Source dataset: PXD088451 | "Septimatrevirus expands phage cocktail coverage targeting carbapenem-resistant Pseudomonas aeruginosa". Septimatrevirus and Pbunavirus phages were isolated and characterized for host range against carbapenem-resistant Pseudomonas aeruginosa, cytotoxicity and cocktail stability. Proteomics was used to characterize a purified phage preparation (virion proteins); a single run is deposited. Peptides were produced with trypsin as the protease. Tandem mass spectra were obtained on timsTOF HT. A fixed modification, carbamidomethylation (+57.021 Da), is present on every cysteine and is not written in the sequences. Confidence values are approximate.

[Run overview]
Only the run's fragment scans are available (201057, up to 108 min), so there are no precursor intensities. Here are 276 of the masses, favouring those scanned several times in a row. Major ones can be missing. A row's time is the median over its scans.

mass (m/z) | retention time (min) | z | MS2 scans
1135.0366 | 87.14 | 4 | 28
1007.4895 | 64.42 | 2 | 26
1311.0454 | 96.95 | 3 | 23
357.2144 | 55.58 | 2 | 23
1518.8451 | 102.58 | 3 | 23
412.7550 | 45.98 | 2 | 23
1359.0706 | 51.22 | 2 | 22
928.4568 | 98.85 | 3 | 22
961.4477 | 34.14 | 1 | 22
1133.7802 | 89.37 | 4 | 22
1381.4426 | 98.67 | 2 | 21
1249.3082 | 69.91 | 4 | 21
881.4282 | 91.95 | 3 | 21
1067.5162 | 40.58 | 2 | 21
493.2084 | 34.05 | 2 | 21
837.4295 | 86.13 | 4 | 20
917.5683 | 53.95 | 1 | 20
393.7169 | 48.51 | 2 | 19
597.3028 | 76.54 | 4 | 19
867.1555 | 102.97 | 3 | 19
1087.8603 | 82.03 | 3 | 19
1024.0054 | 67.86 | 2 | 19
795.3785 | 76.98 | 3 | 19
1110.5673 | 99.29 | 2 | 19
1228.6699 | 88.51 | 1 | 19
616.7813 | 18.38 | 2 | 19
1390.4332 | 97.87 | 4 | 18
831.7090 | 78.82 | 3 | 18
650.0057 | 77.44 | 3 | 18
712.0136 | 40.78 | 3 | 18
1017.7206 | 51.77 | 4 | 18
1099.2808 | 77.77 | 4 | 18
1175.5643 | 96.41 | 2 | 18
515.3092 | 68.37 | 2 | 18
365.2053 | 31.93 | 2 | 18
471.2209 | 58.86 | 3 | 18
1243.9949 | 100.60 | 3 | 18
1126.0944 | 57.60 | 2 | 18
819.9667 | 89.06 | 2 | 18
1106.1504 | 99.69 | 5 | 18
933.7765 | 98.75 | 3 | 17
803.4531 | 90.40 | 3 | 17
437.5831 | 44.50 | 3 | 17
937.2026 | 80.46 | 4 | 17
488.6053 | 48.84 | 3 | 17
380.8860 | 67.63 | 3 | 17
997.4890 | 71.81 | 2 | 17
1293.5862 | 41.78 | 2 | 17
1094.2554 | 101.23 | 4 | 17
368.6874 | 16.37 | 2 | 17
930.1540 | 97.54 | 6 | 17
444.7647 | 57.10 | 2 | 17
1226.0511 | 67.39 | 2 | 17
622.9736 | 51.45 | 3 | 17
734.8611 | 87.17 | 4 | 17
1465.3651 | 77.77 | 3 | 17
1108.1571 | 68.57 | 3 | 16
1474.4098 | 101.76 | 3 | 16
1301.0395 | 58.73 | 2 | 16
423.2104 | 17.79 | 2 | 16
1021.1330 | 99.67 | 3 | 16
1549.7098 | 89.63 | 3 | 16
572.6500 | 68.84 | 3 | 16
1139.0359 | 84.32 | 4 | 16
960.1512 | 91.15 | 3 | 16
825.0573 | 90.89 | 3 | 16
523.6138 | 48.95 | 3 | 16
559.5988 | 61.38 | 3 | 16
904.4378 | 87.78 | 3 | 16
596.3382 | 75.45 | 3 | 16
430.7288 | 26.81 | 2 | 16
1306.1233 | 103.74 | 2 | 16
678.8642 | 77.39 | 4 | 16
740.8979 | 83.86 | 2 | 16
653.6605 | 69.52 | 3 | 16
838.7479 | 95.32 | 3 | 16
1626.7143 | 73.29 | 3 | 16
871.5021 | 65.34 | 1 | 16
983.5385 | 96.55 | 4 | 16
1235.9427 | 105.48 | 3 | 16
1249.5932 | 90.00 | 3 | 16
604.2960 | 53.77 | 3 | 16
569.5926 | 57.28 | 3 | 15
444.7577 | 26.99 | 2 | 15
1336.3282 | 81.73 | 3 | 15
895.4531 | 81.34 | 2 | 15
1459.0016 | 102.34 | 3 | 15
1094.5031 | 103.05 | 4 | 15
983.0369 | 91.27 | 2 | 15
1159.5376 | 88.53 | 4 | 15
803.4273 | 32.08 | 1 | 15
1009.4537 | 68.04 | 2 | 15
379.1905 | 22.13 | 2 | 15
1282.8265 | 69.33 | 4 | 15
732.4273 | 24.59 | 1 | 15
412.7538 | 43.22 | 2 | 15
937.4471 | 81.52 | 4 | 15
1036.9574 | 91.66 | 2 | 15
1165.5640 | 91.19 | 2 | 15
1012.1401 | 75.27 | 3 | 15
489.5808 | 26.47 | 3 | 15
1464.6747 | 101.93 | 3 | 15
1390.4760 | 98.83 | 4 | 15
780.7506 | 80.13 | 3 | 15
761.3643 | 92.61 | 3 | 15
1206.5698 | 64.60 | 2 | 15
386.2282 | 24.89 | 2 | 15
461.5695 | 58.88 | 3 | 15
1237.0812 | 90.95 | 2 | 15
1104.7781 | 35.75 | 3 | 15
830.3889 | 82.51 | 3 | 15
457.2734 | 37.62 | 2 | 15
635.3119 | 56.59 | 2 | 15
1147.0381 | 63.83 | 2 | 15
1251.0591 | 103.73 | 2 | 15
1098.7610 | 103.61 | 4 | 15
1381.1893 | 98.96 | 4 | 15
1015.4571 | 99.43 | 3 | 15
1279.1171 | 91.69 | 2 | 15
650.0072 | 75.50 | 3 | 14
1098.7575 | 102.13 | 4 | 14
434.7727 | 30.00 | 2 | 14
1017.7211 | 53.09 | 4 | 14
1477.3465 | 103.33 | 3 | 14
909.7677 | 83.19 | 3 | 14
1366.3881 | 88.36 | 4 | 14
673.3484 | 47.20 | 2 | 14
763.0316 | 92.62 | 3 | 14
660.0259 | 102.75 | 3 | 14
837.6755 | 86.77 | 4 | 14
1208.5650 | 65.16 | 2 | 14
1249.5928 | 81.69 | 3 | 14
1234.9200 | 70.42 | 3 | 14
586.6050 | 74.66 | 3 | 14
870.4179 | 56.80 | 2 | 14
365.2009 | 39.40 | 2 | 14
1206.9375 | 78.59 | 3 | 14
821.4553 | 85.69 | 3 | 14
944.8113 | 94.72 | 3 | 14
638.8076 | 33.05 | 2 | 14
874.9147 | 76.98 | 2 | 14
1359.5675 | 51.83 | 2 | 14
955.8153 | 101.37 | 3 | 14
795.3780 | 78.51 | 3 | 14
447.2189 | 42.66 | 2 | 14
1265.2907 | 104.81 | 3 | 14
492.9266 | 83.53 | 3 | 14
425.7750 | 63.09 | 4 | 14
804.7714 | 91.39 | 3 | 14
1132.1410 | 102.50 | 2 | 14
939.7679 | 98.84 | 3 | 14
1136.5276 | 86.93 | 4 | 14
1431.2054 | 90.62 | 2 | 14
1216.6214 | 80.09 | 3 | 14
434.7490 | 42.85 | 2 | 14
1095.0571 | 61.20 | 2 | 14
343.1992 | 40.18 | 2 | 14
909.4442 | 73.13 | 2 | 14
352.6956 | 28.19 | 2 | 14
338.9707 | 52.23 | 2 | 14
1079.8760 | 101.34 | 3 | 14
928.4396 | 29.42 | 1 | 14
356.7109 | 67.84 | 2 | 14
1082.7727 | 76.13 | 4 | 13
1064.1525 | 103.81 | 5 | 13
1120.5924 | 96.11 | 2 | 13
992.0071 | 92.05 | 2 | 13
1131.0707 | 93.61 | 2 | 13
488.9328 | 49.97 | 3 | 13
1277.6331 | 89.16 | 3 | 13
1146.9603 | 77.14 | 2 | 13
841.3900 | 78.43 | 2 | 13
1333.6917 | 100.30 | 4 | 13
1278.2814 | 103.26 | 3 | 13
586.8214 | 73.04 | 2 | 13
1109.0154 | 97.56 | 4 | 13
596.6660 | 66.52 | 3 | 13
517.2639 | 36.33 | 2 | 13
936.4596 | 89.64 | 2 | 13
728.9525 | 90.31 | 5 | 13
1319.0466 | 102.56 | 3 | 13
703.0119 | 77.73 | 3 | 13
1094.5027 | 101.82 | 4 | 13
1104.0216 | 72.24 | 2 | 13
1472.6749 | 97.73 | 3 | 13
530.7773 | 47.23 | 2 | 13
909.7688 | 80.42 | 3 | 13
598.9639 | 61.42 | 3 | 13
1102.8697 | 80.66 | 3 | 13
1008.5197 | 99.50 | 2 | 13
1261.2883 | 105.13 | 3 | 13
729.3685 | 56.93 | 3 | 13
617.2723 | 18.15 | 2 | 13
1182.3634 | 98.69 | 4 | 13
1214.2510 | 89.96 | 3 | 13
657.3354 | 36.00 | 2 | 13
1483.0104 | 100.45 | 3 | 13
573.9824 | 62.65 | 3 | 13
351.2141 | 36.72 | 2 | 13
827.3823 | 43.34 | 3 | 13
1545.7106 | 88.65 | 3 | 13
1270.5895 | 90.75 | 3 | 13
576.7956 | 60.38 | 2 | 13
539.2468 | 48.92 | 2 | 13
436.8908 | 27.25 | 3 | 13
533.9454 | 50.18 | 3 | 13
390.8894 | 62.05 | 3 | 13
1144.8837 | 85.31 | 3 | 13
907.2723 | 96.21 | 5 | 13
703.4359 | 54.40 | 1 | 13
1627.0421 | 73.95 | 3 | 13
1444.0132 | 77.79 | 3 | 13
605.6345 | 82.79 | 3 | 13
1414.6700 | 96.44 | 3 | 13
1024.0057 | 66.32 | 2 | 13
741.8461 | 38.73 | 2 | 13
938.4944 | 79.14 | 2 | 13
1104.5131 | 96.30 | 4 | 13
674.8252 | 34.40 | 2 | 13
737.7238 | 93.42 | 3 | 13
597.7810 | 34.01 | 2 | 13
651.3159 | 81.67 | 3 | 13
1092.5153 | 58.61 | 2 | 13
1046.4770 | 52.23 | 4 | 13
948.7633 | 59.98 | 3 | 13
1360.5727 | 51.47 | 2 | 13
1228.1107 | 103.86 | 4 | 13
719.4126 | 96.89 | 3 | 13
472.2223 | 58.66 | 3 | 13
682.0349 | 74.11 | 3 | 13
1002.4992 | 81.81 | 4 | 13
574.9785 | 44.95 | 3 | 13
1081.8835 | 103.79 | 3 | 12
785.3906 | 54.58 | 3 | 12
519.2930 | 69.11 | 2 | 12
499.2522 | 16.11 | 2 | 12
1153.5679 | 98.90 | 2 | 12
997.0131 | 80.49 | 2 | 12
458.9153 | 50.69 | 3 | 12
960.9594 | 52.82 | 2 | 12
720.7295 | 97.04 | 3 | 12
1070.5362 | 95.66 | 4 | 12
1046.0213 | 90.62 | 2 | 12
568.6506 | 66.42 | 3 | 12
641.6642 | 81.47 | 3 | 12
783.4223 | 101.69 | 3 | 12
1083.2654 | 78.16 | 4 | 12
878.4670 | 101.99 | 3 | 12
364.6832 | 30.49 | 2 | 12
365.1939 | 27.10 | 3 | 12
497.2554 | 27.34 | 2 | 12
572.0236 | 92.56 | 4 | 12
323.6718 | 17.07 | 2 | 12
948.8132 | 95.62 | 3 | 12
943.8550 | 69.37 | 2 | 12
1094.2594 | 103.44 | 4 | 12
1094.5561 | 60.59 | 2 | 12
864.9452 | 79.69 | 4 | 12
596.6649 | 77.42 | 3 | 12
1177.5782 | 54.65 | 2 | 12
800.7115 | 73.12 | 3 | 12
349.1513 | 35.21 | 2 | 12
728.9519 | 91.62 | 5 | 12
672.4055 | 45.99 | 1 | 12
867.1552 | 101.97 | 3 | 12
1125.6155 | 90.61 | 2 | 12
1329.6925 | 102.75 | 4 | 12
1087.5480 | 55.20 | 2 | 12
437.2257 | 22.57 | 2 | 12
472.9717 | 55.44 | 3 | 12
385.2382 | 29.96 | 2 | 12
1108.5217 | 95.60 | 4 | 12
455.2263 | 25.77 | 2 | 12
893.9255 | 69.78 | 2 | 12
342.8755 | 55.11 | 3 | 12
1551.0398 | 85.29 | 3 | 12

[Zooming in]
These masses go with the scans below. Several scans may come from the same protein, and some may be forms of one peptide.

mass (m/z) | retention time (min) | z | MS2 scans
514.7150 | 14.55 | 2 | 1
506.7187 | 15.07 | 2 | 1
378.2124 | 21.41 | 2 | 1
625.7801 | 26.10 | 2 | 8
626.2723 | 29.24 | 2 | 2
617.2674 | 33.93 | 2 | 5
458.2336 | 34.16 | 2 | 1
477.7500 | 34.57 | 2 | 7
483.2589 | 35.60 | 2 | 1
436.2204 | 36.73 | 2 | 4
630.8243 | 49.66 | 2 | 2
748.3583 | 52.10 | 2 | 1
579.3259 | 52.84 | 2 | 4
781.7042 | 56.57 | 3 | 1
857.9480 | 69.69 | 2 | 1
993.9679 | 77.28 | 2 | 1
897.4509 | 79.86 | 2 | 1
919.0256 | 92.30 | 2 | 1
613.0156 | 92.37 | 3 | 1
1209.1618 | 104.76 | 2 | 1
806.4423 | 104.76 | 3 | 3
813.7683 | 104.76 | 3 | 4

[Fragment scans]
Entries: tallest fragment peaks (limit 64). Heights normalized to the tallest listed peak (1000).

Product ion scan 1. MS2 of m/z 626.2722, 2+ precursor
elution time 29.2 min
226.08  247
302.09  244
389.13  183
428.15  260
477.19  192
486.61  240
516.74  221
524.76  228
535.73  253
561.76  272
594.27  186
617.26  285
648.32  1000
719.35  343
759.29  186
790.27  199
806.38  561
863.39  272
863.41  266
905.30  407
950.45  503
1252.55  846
Ions assigned: 648.32 y6+, 806.38 y8+, 950.45 y10+, 905.30 b10+, 719.35 y7+, 617.26 prec-H2O++, 561.76 y12++, 863.41 y9+, 302.09 b3+, 389.13 b4+
Potential peptides:
1. Q[Deamidated]GDSGSAADDLSK (prob. 98%)

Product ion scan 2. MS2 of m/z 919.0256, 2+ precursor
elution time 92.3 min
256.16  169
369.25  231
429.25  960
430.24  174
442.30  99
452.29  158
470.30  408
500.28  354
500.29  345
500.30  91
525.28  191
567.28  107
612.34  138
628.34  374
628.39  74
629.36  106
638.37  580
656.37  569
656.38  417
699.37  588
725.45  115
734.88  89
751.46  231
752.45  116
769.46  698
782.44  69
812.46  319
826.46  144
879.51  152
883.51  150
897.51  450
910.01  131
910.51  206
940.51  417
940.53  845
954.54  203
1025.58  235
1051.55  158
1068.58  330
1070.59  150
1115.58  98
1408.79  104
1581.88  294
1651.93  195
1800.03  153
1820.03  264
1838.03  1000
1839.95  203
Ions assigned: 429.25 y4+, 940.53 y10+, 769.46 b7+, 699.37 y7+, 638.37 b6-H2O+, 656.37 b6+, 897.51 b8+, 470.30 b5+, 628.34 y6+, 500.28 y5+, 1068.58 y11+, 812.46 y8+, 1581.88 y15+, 1025.58 b10+, 369.25 b4+, 751.46 b7-H2O+, 910.51 prec-NH3++, 954.54 b9+, 256.16 b3+, 452.29 b5-H2O+, 1051.55 y11-NH3+, 879.51 b8-H2O+, 883.51 y9+, 910.01 prec-H2O++, 1408.79 b14+, 442.30 a5+, 734.88 y14++, 782.44 y15-H2O++
Potential peptides:
1. ALALTWLQGALAQAPQGK (prob. 99%)

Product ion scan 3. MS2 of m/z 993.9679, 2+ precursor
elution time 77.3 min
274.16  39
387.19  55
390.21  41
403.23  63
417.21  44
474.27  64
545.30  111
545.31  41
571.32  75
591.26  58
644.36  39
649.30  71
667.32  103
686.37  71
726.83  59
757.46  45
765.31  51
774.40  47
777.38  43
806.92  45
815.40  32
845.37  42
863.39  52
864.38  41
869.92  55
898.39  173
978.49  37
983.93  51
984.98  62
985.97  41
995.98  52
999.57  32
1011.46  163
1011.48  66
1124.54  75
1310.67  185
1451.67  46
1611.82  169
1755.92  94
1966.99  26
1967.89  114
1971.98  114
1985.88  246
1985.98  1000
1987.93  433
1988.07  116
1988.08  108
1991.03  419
Ions assigned: 898.39 y7+, 1011.46 y8+, 667.32 y5+, 1124.54 y9+, 649.30 y5-H2O+, 984.98 prec-H2O++, 869.92 y15++, 863.39 b8+, 845.37 b8-H2O+, 390.21 y3+
Potential peptides:
1. TFLDDDGVILCAYNNTR (prob. 90%)

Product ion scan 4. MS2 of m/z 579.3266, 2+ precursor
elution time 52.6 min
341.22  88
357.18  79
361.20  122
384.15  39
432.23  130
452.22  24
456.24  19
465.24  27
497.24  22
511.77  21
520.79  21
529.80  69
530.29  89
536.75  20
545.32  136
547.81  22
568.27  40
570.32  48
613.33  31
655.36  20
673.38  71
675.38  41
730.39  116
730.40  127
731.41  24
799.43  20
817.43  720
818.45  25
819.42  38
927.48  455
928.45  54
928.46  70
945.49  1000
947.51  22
Ions assigned: 945.49 y8+, 817.43 y7+, 927.48 y8-H2O+, 545.32 y4+, 432.23 y3+, 730.40 y6+, 361.20 y2+, 530.29 y9++ M+1, 341.22 b3+, 673.38 y5+, 928.46 y8-NH3+, 529.80 y9++, 570.32 prec-H2O++, 613.33 b6+, 520.79 y9-H2O++, 799.43 y7-H2O+
Potential peptides:
1. VIQSGQLAWR (prob. 99%)

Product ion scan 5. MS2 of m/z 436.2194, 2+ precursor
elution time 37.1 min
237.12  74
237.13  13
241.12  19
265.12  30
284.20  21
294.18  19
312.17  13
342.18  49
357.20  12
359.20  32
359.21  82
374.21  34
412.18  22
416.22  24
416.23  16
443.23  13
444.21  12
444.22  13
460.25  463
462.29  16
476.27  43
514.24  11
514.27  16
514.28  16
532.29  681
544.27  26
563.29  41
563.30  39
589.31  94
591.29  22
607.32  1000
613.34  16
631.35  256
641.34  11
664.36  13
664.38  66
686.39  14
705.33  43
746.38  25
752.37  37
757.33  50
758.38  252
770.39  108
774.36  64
Ions assigned: 607.32 y5+, 460.25 y4+, 770.39 y6+, 589.31 y5-H2O+, 359.21 y3+, 237.12 a2+, 342.18 y3-NH3+, 752.37 y6-H2O+, 265.12 b2+, 412.18 b3+, 443.23 y4-NH3+
Potential peptides:
1. TYFTPSR (prob. 95%)

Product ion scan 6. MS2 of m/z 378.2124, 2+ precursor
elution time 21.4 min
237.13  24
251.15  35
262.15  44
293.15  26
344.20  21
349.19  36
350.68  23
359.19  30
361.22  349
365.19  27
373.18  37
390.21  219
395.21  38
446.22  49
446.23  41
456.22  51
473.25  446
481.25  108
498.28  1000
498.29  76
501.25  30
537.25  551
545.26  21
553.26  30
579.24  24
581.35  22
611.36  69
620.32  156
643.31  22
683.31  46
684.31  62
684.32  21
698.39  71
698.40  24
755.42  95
Ions assigned: 498.28 y4+, 361.22 y3+, 481.25 y4-NH3+, 755.42 prec+, 698.39 y6+, 611.36 y5+, 262.15 y2+, 395.21 b4+, 251.15 internal-IH, 344.20 y3-NH3+
Potential peptides:
1. GSIHVSR (prob. 99%)

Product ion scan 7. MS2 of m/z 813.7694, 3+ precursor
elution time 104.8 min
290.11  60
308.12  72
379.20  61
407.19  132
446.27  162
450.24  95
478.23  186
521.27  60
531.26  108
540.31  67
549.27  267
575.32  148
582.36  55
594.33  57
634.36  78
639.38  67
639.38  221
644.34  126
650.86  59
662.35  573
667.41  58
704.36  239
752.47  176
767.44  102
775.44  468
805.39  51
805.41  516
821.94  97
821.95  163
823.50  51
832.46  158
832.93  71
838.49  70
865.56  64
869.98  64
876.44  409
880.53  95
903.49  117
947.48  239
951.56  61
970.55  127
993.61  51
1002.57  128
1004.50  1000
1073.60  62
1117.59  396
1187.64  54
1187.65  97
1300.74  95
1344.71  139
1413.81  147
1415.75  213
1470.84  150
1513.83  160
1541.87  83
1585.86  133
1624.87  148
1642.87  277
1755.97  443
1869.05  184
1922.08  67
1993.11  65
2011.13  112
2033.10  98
Ions assigned: none made
Potential peptides: no peptide assigned

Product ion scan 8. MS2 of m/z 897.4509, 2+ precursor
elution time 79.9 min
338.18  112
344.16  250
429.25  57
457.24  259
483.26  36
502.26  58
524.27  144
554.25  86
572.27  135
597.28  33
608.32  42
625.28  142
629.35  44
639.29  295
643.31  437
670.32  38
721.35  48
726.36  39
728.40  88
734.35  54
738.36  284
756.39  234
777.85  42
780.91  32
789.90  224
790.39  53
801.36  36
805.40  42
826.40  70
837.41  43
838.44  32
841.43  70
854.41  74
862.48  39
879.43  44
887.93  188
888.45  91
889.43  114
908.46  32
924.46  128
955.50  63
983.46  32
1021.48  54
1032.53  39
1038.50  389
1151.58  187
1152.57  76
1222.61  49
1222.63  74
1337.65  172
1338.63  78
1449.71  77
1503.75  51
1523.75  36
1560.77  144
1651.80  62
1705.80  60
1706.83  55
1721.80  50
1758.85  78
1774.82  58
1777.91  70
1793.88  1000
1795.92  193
Ions assigned: 1793.88 prec+, 643.31 b6+, 1038.50 y8+, 639.29 y4+, 738.36 y5+, 457.24 b4+, 344.16 b3+, 756.39 b7+, 789.90 y13++, 1151.58 y9+, 1337.65 y11+, 524.27 y3+, 1560.77 y13-H2O+, 572.27 b5+, 924.46 y7+, 338.18 y2+, 888.45 prec-H2O++, 728.40 a7+, 554.25 b5-H2O+, 1222.63 y10+, 1706.83 y14+, 1021.48 y8-NH3+
Potential peptides:
1. SQQIDAINSVVDWYR (prob. 99%)

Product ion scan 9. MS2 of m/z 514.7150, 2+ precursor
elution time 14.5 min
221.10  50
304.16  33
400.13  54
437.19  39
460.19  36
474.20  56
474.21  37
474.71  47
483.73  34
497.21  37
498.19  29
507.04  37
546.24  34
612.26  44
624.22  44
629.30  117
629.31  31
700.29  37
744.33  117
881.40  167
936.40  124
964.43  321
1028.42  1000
Ions assigned: 1028.42 prec+, 881.40 y7+, 629.30 y5+, 744.33 y6+, 400.13 b3+, 221.10 b2-CH4SO+, 624.22 b5+, 304.16 y2+
Potential peptides:
1. M[Oxidation]HDSHTER (prob. 99%)

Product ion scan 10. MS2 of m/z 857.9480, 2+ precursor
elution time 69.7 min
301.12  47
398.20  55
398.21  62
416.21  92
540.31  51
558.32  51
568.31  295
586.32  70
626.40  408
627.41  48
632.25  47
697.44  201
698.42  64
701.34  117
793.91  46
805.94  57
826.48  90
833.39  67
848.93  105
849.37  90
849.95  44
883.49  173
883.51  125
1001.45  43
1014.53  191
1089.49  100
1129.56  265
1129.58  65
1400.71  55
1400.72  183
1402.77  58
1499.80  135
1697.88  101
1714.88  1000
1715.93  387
Ions assigned: 1714.88 prec+, 626.40 y6+, 568.31 b7-H2O+, 1129.56 y11+, 697.44 y7+, 1014.53 y10+, 1400.72 y14+, 1499.80 y15+, 883.51 y9+, 701.34 b8+, 848.93 prec-H2O++, 1089.49 b12+, 416.21 b5+, 826.48 y8+, 586.32 b7+, 398.21 b5-H2O+, 793.91 y16++
Potential peptides:
1. GASVTGIDMGEAPLAVAR (prob. 99%)

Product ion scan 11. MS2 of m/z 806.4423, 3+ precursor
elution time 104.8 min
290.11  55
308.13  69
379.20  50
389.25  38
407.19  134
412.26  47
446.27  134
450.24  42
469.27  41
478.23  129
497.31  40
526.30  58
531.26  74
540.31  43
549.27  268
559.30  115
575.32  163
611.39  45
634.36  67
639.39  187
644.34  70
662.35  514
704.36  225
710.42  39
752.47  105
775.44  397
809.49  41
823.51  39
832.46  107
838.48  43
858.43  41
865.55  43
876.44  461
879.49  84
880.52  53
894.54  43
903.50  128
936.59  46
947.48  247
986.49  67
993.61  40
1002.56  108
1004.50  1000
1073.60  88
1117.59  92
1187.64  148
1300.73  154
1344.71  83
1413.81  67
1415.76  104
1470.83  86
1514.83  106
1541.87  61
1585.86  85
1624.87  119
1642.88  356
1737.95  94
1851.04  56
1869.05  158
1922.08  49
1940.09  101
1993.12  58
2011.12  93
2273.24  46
Ions assigned: 1004.50 y10+, 662.35 b7+, 876.44 y8+, 775.44 b8+, 1642.88 y18+, 549.27 b6+, 947.48 y9+, 704.36 y6+, 575.32 y5+, 1869.05 y20+, 1300.73 b15+, 1187.64 b14+, 407.19 b4+, 446.27 y4+, 478.23 b5+, 903.50 b10+, 1624.87 y18-H2O+, 559.30 y11++, 1002.56 b11+, 832.46 b9+, 1514.83 y16+, 1415.76 y15+, 1940.09 y21+, 1737.95 y19-H2O+, 2011.12 y22+, 1117.59 y11+, 1073.60 b12+, 1470.83 b17+, 1585.86 y17+, 1344.71 y14+, 531.26 b6-H2O+, 644.34 y13++, 308.13 b3+, 986.49 y10-H2O+, 1413.81 b16+, 634.36 a7+, 1541.87 b18+, 1993.12 y22-H2O+, 1851.04 y20-H2O+, 290.11 b3-H2O+, 379.20 a4+, 1922.08 y21-H2O+, 2273.24 y24+, 450.24 a5+, 858.43 y8-H2O+, 389.25 y3+
Potential peptides:
1. GSYVAAIIGAVAGGLLGAATEEGLTR (prob. 99%)

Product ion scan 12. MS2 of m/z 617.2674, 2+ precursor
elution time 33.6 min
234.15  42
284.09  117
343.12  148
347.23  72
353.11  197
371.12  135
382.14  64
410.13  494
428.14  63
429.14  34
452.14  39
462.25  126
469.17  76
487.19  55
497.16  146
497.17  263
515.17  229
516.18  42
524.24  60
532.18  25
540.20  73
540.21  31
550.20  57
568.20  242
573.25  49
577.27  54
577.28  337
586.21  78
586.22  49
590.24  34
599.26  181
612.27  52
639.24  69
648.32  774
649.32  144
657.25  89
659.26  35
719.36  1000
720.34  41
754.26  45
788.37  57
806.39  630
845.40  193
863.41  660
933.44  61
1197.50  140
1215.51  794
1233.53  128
Compared with scan 1, this peptide measures about 18.01 Da lighter. The peaks in common include that scan's y6+, y7+, y8+ and y9+. Moved by the same mass: that scan's b3+ to 284.09, b4+ to 371.12.
Ions assigned: 719.36 y7+, 648.32 y6+, 863.41 y9+, 806.39 y8+, 410.13 b5-H2O+, 577.28 y5+, 497.17 b6-H2O+, 568.20 b7-H2O+, 515.17 b6+, 353.11 b4-H2O+, 845.40 y9-H2O+, 371.12 b4+, 1233.53 prec+, 462.25 y4+, 284.09 b3+, 657.25 b8+, 586.21 b7+, 347.23 y3+, 639.24 b8-H2O+, 428.14 b5+, 524.24 y11-H2O++, 788.37 y8-H2O+, 754.26 b9-H2O+, 234.15 y2+
Potential peptides:
1. [Gln->pyro-Glu]-QGDSGSAADDLSK (prob. 99%)

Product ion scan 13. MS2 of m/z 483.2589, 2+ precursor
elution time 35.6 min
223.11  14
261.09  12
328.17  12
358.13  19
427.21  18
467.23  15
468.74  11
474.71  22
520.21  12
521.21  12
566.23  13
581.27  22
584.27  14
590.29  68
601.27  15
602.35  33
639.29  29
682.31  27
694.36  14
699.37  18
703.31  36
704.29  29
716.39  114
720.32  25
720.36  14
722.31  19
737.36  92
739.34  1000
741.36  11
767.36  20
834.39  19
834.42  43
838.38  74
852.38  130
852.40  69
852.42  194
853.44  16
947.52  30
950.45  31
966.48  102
Ions assigned: 739.34 y6+, 852.42 y7+, 834.42 y7-H2O+, 682.31 y5+, 581.27 y4+, 722.31 y6-NH3+, 467.23 y3+
Potential peptides:
1. IIGTNYER (prob. 95%)

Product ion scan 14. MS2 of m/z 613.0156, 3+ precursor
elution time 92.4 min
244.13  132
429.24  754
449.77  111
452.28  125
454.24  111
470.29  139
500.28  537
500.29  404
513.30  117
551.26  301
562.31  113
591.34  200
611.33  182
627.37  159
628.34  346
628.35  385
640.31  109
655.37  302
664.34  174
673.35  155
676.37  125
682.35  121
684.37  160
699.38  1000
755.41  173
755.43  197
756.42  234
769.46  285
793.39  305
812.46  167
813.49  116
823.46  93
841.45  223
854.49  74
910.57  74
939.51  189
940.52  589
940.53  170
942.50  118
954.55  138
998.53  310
Same neutral mass as scan 2, at another charge and at about the same time. Shared peaks include that scan's b7+, b9+, y4+, y5+, y6+, y7+, y8+ and y10+.
Ions assigned: 699.38 y7+, 429.24 y4+, 940.52 y10+, 500.28 y5+, 628.34 y6+, 769.46 b7+, 591.34 y12++, 812.46 y8+, 684.37 y13++, 470.29 b5+, 954.55 b9+, 452.28 b5-H2O+, 682.35 y7-NH3+
Potential peptides:
1. ALALTWLQGALAQAPQGK (prob. 99%)

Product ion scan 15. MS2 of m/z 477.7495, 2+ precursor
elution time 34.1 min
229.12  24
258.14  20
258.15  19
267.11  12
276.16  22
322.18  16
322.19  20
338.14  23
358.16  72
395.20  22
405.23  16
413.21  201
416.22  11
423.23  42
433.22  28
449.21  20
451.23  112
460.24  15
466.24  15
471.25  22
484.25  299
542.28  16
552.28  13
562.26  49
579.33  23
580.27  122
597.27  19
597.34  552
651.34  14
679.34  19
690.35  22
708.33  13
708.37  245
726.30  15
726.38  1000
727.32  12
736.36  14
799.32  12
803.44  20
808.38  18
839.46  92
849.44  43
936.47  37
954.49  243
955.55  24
Ions assigned: 726.38 y6+, 597.34 y5+, 484.25 y4+, 708.37 y6-H2O+, 954.49 prec+, 413.21 y3+, 451.23 internal-ELAH, 839.46 y7+, 358.16 b3+, 229.12 b2+, 579.33 y5-H2O+, 471.25 b4+, 395.20 y3-H2O+, 276.16 y2+, 322.19 internal-LAH, 258.14 y2-H2O+, 679.34 b6+, 808.38 b7+, 542.28 b5+, 466.24 y4-H2O+, 651.34 a6+, 267.11 internal-HE
Potential peptides:
1. DLELAHEK (prob. 99%)

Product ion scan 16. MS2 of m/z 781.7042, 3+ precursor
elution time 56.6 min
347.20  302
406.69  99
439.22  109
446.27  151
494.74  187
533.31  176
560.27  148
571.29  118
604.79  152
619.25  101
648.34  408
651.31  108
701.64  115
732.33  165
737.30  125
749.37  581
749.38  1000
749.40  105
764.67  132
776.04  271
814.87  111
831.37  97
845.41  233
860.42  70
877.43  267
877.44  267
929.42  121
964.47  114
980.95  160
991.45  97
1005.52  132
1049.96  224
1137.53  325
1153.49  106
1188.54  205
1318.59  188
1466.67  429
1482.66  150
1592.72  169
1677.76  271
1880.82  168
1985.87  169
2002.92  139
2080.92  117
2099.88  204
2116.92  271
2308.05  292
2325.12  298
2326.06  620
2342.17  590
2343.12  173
Ions assigned: 749.38 y7+, 1466.67 b12+, 648.34 y6+, 1137.53 b9+, 347.20 y3+, 776.04 prec-NH3+++, 1677.76 b14-H2O+, 2116.92 y18+, 877.44 y8+, 845.41 b7+, 1049.96 y18-H2O++, 1188.54 y11-H2O+, 2099.88 y18-NH3+, 1318.59 y12-NH3+, 494.74 y9-NH3++, 533.31 y5+, 1985.87 y17-NH3+, 1880.82 b16-NH3+, 446.27 y4+, 560.27 y10++, 2080.92 b18-NH3+, 439.22 y8++, 991.45 b8-NH3+, 860.42 y8-NH3+
Potential peptides:
1. LINFDNQYESNQQTDSVTAR (prob. 99%)

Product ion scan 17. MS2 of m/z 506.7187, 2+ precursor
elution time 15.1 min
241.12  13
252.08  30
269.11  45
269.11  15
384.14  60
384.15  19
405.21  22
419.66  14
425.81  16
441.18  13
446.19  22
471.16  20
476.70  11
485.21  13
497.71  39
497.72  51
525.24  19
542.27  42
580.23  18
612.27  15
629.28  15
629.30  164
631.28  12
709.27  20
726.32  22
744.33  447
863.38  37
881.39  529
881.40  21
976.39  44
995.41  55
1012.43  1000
Against scan 9, this peptide measures about 15.99 Da lighter. The peaks in common include that scan's y5+, y6+ and y7+. Shifted by that mass: scan 9's b3+ to 384.14.
Ions assigned: 1012.43 prec+, 881.39 y7+, 744.33 y6+, 629.30 y5+, 384.14 b3+, 269.11 b2+, 542.27 y4+, 497.71 prec-H2O++, 863.38 y7-H2O+, 405.21 y3+, 726.32 y6-H2O+, 471.16 b4+, 709.27 b6+, 525.24 y4-NH3+, 612.27 y5-NH3+, 419.66 b7++, 241.12 a2+
Potential peptides:
1. MHDSHTER (prob. 99%)

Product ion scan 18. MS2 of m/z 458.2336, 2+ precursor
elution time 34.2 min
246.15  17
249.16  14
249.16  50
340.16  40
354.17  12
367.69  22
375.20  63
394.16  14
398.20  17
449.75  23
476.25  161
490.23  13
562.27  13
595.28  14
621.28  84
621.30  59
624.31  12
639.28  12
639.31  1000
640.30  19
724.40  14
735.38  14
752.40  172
Ions assigned: 639.31 y5+, 752.40 y6+, 476.25 y4+, 375.20 y3+, 621.30 y5-H2O+, 249.16 a2+, 367.69 y6-H2O++, 246.15 y2+, 394.16 internal-YTE, 735.38 y6-NH3+
Potential peptides:
1. YIYTEAR (prob. 99%)

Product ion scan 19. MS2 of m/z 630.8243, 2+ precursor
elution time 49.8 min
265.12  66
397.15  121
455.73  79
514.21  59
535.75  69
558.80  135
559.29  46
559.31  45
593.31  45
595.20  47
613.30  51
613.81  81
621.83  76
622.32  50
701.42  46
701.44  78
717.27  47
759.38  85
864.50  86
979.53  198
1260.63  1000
Ions assigned: 979.53 y8+, 558.80 y9++, 397.15 b4+, 864.50 y7+, 701.44 y6+, 621.83 prec-H2O++, 622.32 prec-NH3++, 593.31 y10-H2O++
Potential peptides:
1. GSHDYSVINLR (prob. 90%)

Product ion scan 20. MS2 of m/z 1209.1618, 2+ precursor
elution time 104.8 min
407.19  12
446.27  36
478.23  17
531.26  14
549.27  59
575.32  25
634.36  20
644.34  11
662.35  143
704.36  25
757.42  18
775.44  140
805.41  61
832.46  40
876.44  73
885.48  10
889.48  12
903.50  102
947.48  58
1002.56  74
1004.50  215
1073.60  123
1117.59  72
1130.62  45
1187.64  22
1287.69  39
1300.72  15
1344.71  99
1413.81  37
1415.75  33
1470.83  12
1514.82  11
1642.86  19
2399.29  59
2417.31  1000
The same neutral mass as scan 11, in a different charge state and at about the same time. Recurring here: scan 11's y9+, y10+, y11+, y13++, y14+, y15+, y16+ and y18+.
Ions assigned: 2417.31 prec+, 1004.50 y10+, 662.35 b7+, 775.44 b8+, 1073.60 b12+, 903.50 b10+, 1344.71 y14+, 1002.56 b11+, 876.44 y8+, 1117.59 y11+, 805.41 y7+, 549.27 b6+, 947.48 y9+, 1130.62 b13+, 832.46 b9+, 1287.69 y13+, 1413.81 b16+, 446.27 y4+, 1415.75 y15+, 704.36 y6+, 575.32 y5+, 1187.64 b14+, 634.36 a7+, 1642.86 y18+, 757.42 b8-H2O+, 478.23 b5+, 1300.72 b15+, 531.26 b6-H2O+, 1470.83 b17+, 407.19 b4+, 1514.82 y16+, 644.34 y13++, 885.48 b10-H2O+
Potential peptides:
1. GSYVAAIIGAVAGGLLGAATEEGLTR (prob. 99%)

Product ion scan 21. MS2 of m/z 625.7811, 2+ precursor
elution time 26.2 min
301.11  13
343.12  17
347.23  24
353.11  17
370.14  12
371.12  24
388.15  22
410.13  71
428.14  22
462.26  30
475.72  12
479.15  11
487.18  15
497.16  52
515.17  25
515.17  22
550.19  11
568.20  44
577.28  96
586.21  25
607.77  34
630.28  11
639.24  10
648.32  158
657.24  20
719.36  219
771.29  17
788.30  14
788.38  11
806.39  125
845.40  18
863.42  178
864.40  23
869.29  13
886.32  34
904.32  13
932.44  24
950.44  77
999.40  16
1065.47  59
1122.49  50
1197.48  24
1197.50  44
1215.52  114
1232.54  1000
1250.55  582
Compared with scan 1, the neutral mass is about 0.98 Da lighter. Shared peaks include scan 1's y6+, y7+, y8+, y9+ and y10+. Shifted by that mass: scan 1's b3+ to 301.11, b4+ to 388.15, b10+ to 904.32.
Ions assigned: 1250.55 prec+, 719.36 y7+, 863.42 y9+, 648.32 y6+, 806.39 y8+, 577.28 y5+, 950.44 y10+, 1065.47 y11+, 1122.49 y12+, 886.32 b10-H2O+, 462.26 y4+, 586.21 b7-NH3+, 371.12 b4-NH3+, 347.23 y3+, 932.44 y10-H2O+, 515.17 b6-NH3+, 428.14 b5-NH3+, 388.15 b4+, 657.24 b8-NH3+, 845.40 y9-H2O+, 771.29 b9-H2O+, 999.40 b11-H2O+, 301.11 b3+, 904.32 b10+, 475.72 y10++, 370.14 b4-H2O+, 788.38 y8-H2O+
Potential peptides:
1. QGDSGSAADDLSK (prob. 99%)

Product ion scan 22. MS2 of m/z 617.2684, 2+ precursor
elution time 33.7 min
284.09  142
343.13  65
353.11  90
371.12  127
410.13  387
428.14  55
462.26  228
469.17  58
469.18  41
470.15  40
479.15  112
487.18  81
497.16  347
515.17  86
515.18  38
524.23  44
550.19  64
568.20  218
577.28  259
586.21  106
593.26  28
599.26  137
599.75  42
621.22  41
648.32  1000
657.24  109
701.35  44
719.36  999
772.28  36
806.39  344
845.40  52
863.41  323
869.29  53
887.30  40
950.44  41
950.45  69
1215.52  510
Same precursor as scan 12 and at about the same time. The peaks in common include that scan's b7+, b8+, y4+, y5+, y6+, y7+, y8+ and y9+.
Ions assigned: 648.32 y6+, 719.36 y7+, 410.13 b5-H2O+, 497.16 b6-H2O+, 806.39 y8+, 863.41 y9+, 577.28 y5+, 462.26 y4+, 568.20 b7-H2O+, 284.09 b3+, 371.12 b4+, 657.24 b8+, 586.21 b7+, 353.11 b4-H2O+, 515.17 b6+, 487.18 a6+, 428.14 b5+, 869.29 b10-H2O+, 845.40 y9-H2O+, 524.23 y11-H2O++, 701.35 y7-H2O+, 950.44 y10+, 887.30 b10+, 772.28 b9+
Potential peptides:
1. [Gln->pyro-Glu]-QGDSGSAADDLSK (prob. 99%)

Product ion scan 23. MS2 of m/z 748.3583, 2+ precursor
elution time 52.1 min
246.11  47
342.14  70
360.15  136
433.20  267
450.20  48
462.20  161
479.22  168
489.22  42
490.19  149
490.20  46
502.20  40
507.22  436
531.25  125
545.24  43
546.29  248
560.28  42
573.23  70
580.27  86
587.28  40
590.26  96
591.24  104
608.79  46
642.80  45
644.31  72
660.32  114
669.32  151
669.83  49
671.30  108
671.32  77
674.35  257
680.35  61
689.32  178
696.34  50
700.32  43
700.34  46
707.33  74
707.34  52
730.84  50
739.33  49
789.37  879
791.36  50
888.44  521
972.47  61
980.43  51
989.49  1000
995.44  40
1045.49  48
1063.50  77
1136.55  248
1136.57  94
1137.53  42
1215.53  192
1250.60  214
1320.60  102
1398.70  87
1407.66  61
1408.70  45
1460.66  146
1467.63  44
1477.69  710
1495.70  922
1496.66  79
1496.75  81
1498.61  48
Ions assigned: 989.49 y8+, 1495.70 prec+, 789.37 y6+, 888.44 y7+, 507.22 b5+, 433.20 y3+, 674.35 y5+, 546.29 y4+, 1136.55 y9+, 1250.60 y10+, 689.32 b7-H2O+, 479.22 a5+, 669.32 y11++, 490.19 b5-NH3+, 360.15 b4+, 660.32 y11-H2O++, 591.24 b6-NH3+, 1320.60 y11-NH3+, 590.26 b6-H2O+, 1063.50 b10+, 342.14 b4-H2O+, 972.47 y8-NH3+, 707.34 b7+, 1045.49 b10-H2O+, 450.20 internal-SNFT, 246.11 b3+, 489.22 b5-H2O+
Potential peptides:
1. SASNFTVDQIEER (prob. 99%)

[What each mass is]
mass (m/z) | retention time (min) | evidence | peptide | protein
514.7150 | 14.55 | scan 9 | M[Oxidation]HDSHTER | -
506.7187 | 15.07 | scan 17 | MHDSHTER | -
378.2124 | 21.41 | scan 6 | GSIHVSR | -
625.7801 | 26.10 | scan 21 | QGDSGSAADDLSK | -
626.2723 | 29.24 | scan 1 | Q[Deamidated]GDSGSAADDLSK | -
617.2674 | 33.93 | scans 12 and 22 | [Gln->pyro-Glu]-QGDSGSAADDLSK | -
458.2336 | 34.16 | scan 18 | YIYTEAR | -
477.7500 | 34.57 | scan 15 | DLELAHEK | -
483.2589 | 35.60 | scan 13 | IIGTNYER | DNA helicase (A0A6M4B7D3)
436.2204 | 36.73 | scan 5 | TYFTPSR | -
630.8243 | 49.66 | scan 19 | GSHDYSVINLR | -
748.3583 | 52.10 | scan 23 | SASNFTVDQIEER | DNA helicase (A0A6M4B7D3)
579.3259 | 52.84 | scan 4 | VIQSGQLAWR | -
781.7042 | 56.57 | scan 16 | LINFDNQYESNQQTDSVTAR | -
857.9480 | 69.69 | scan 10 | GASVTGIDMGEAPLAVAR | -
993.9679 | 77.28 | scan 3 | TFLDDDGVILCAYNNTR | DNA helicase (A0A6M4B7D3)
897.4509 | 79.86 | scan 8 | SQQIDAINSVVDWYR | DNA helicase (A0A6M4B7D3)
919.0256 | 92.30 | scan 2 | ALALTWLQGALAQAPQGK | -
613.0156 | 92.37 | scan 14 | ALALTWLQGALAQAPQGK | -
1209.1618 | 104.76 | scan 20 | GSYVAAIIGAVAGGLLGAATEEGLTR | -
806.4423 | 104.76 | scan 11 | GSYVAAIIGAVAGGLLGAATEEGLTR | -
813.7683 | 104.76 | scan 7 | no label | -

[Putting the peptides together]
- Scans 3, 8, 13 and 23: 4 peptides of DNA helicase (A0A6M4B7D3, Pseudomonas phage Epa15). These scans cover residues 2-14, 21-35, 225-241 and 310-317 of its 395 residues.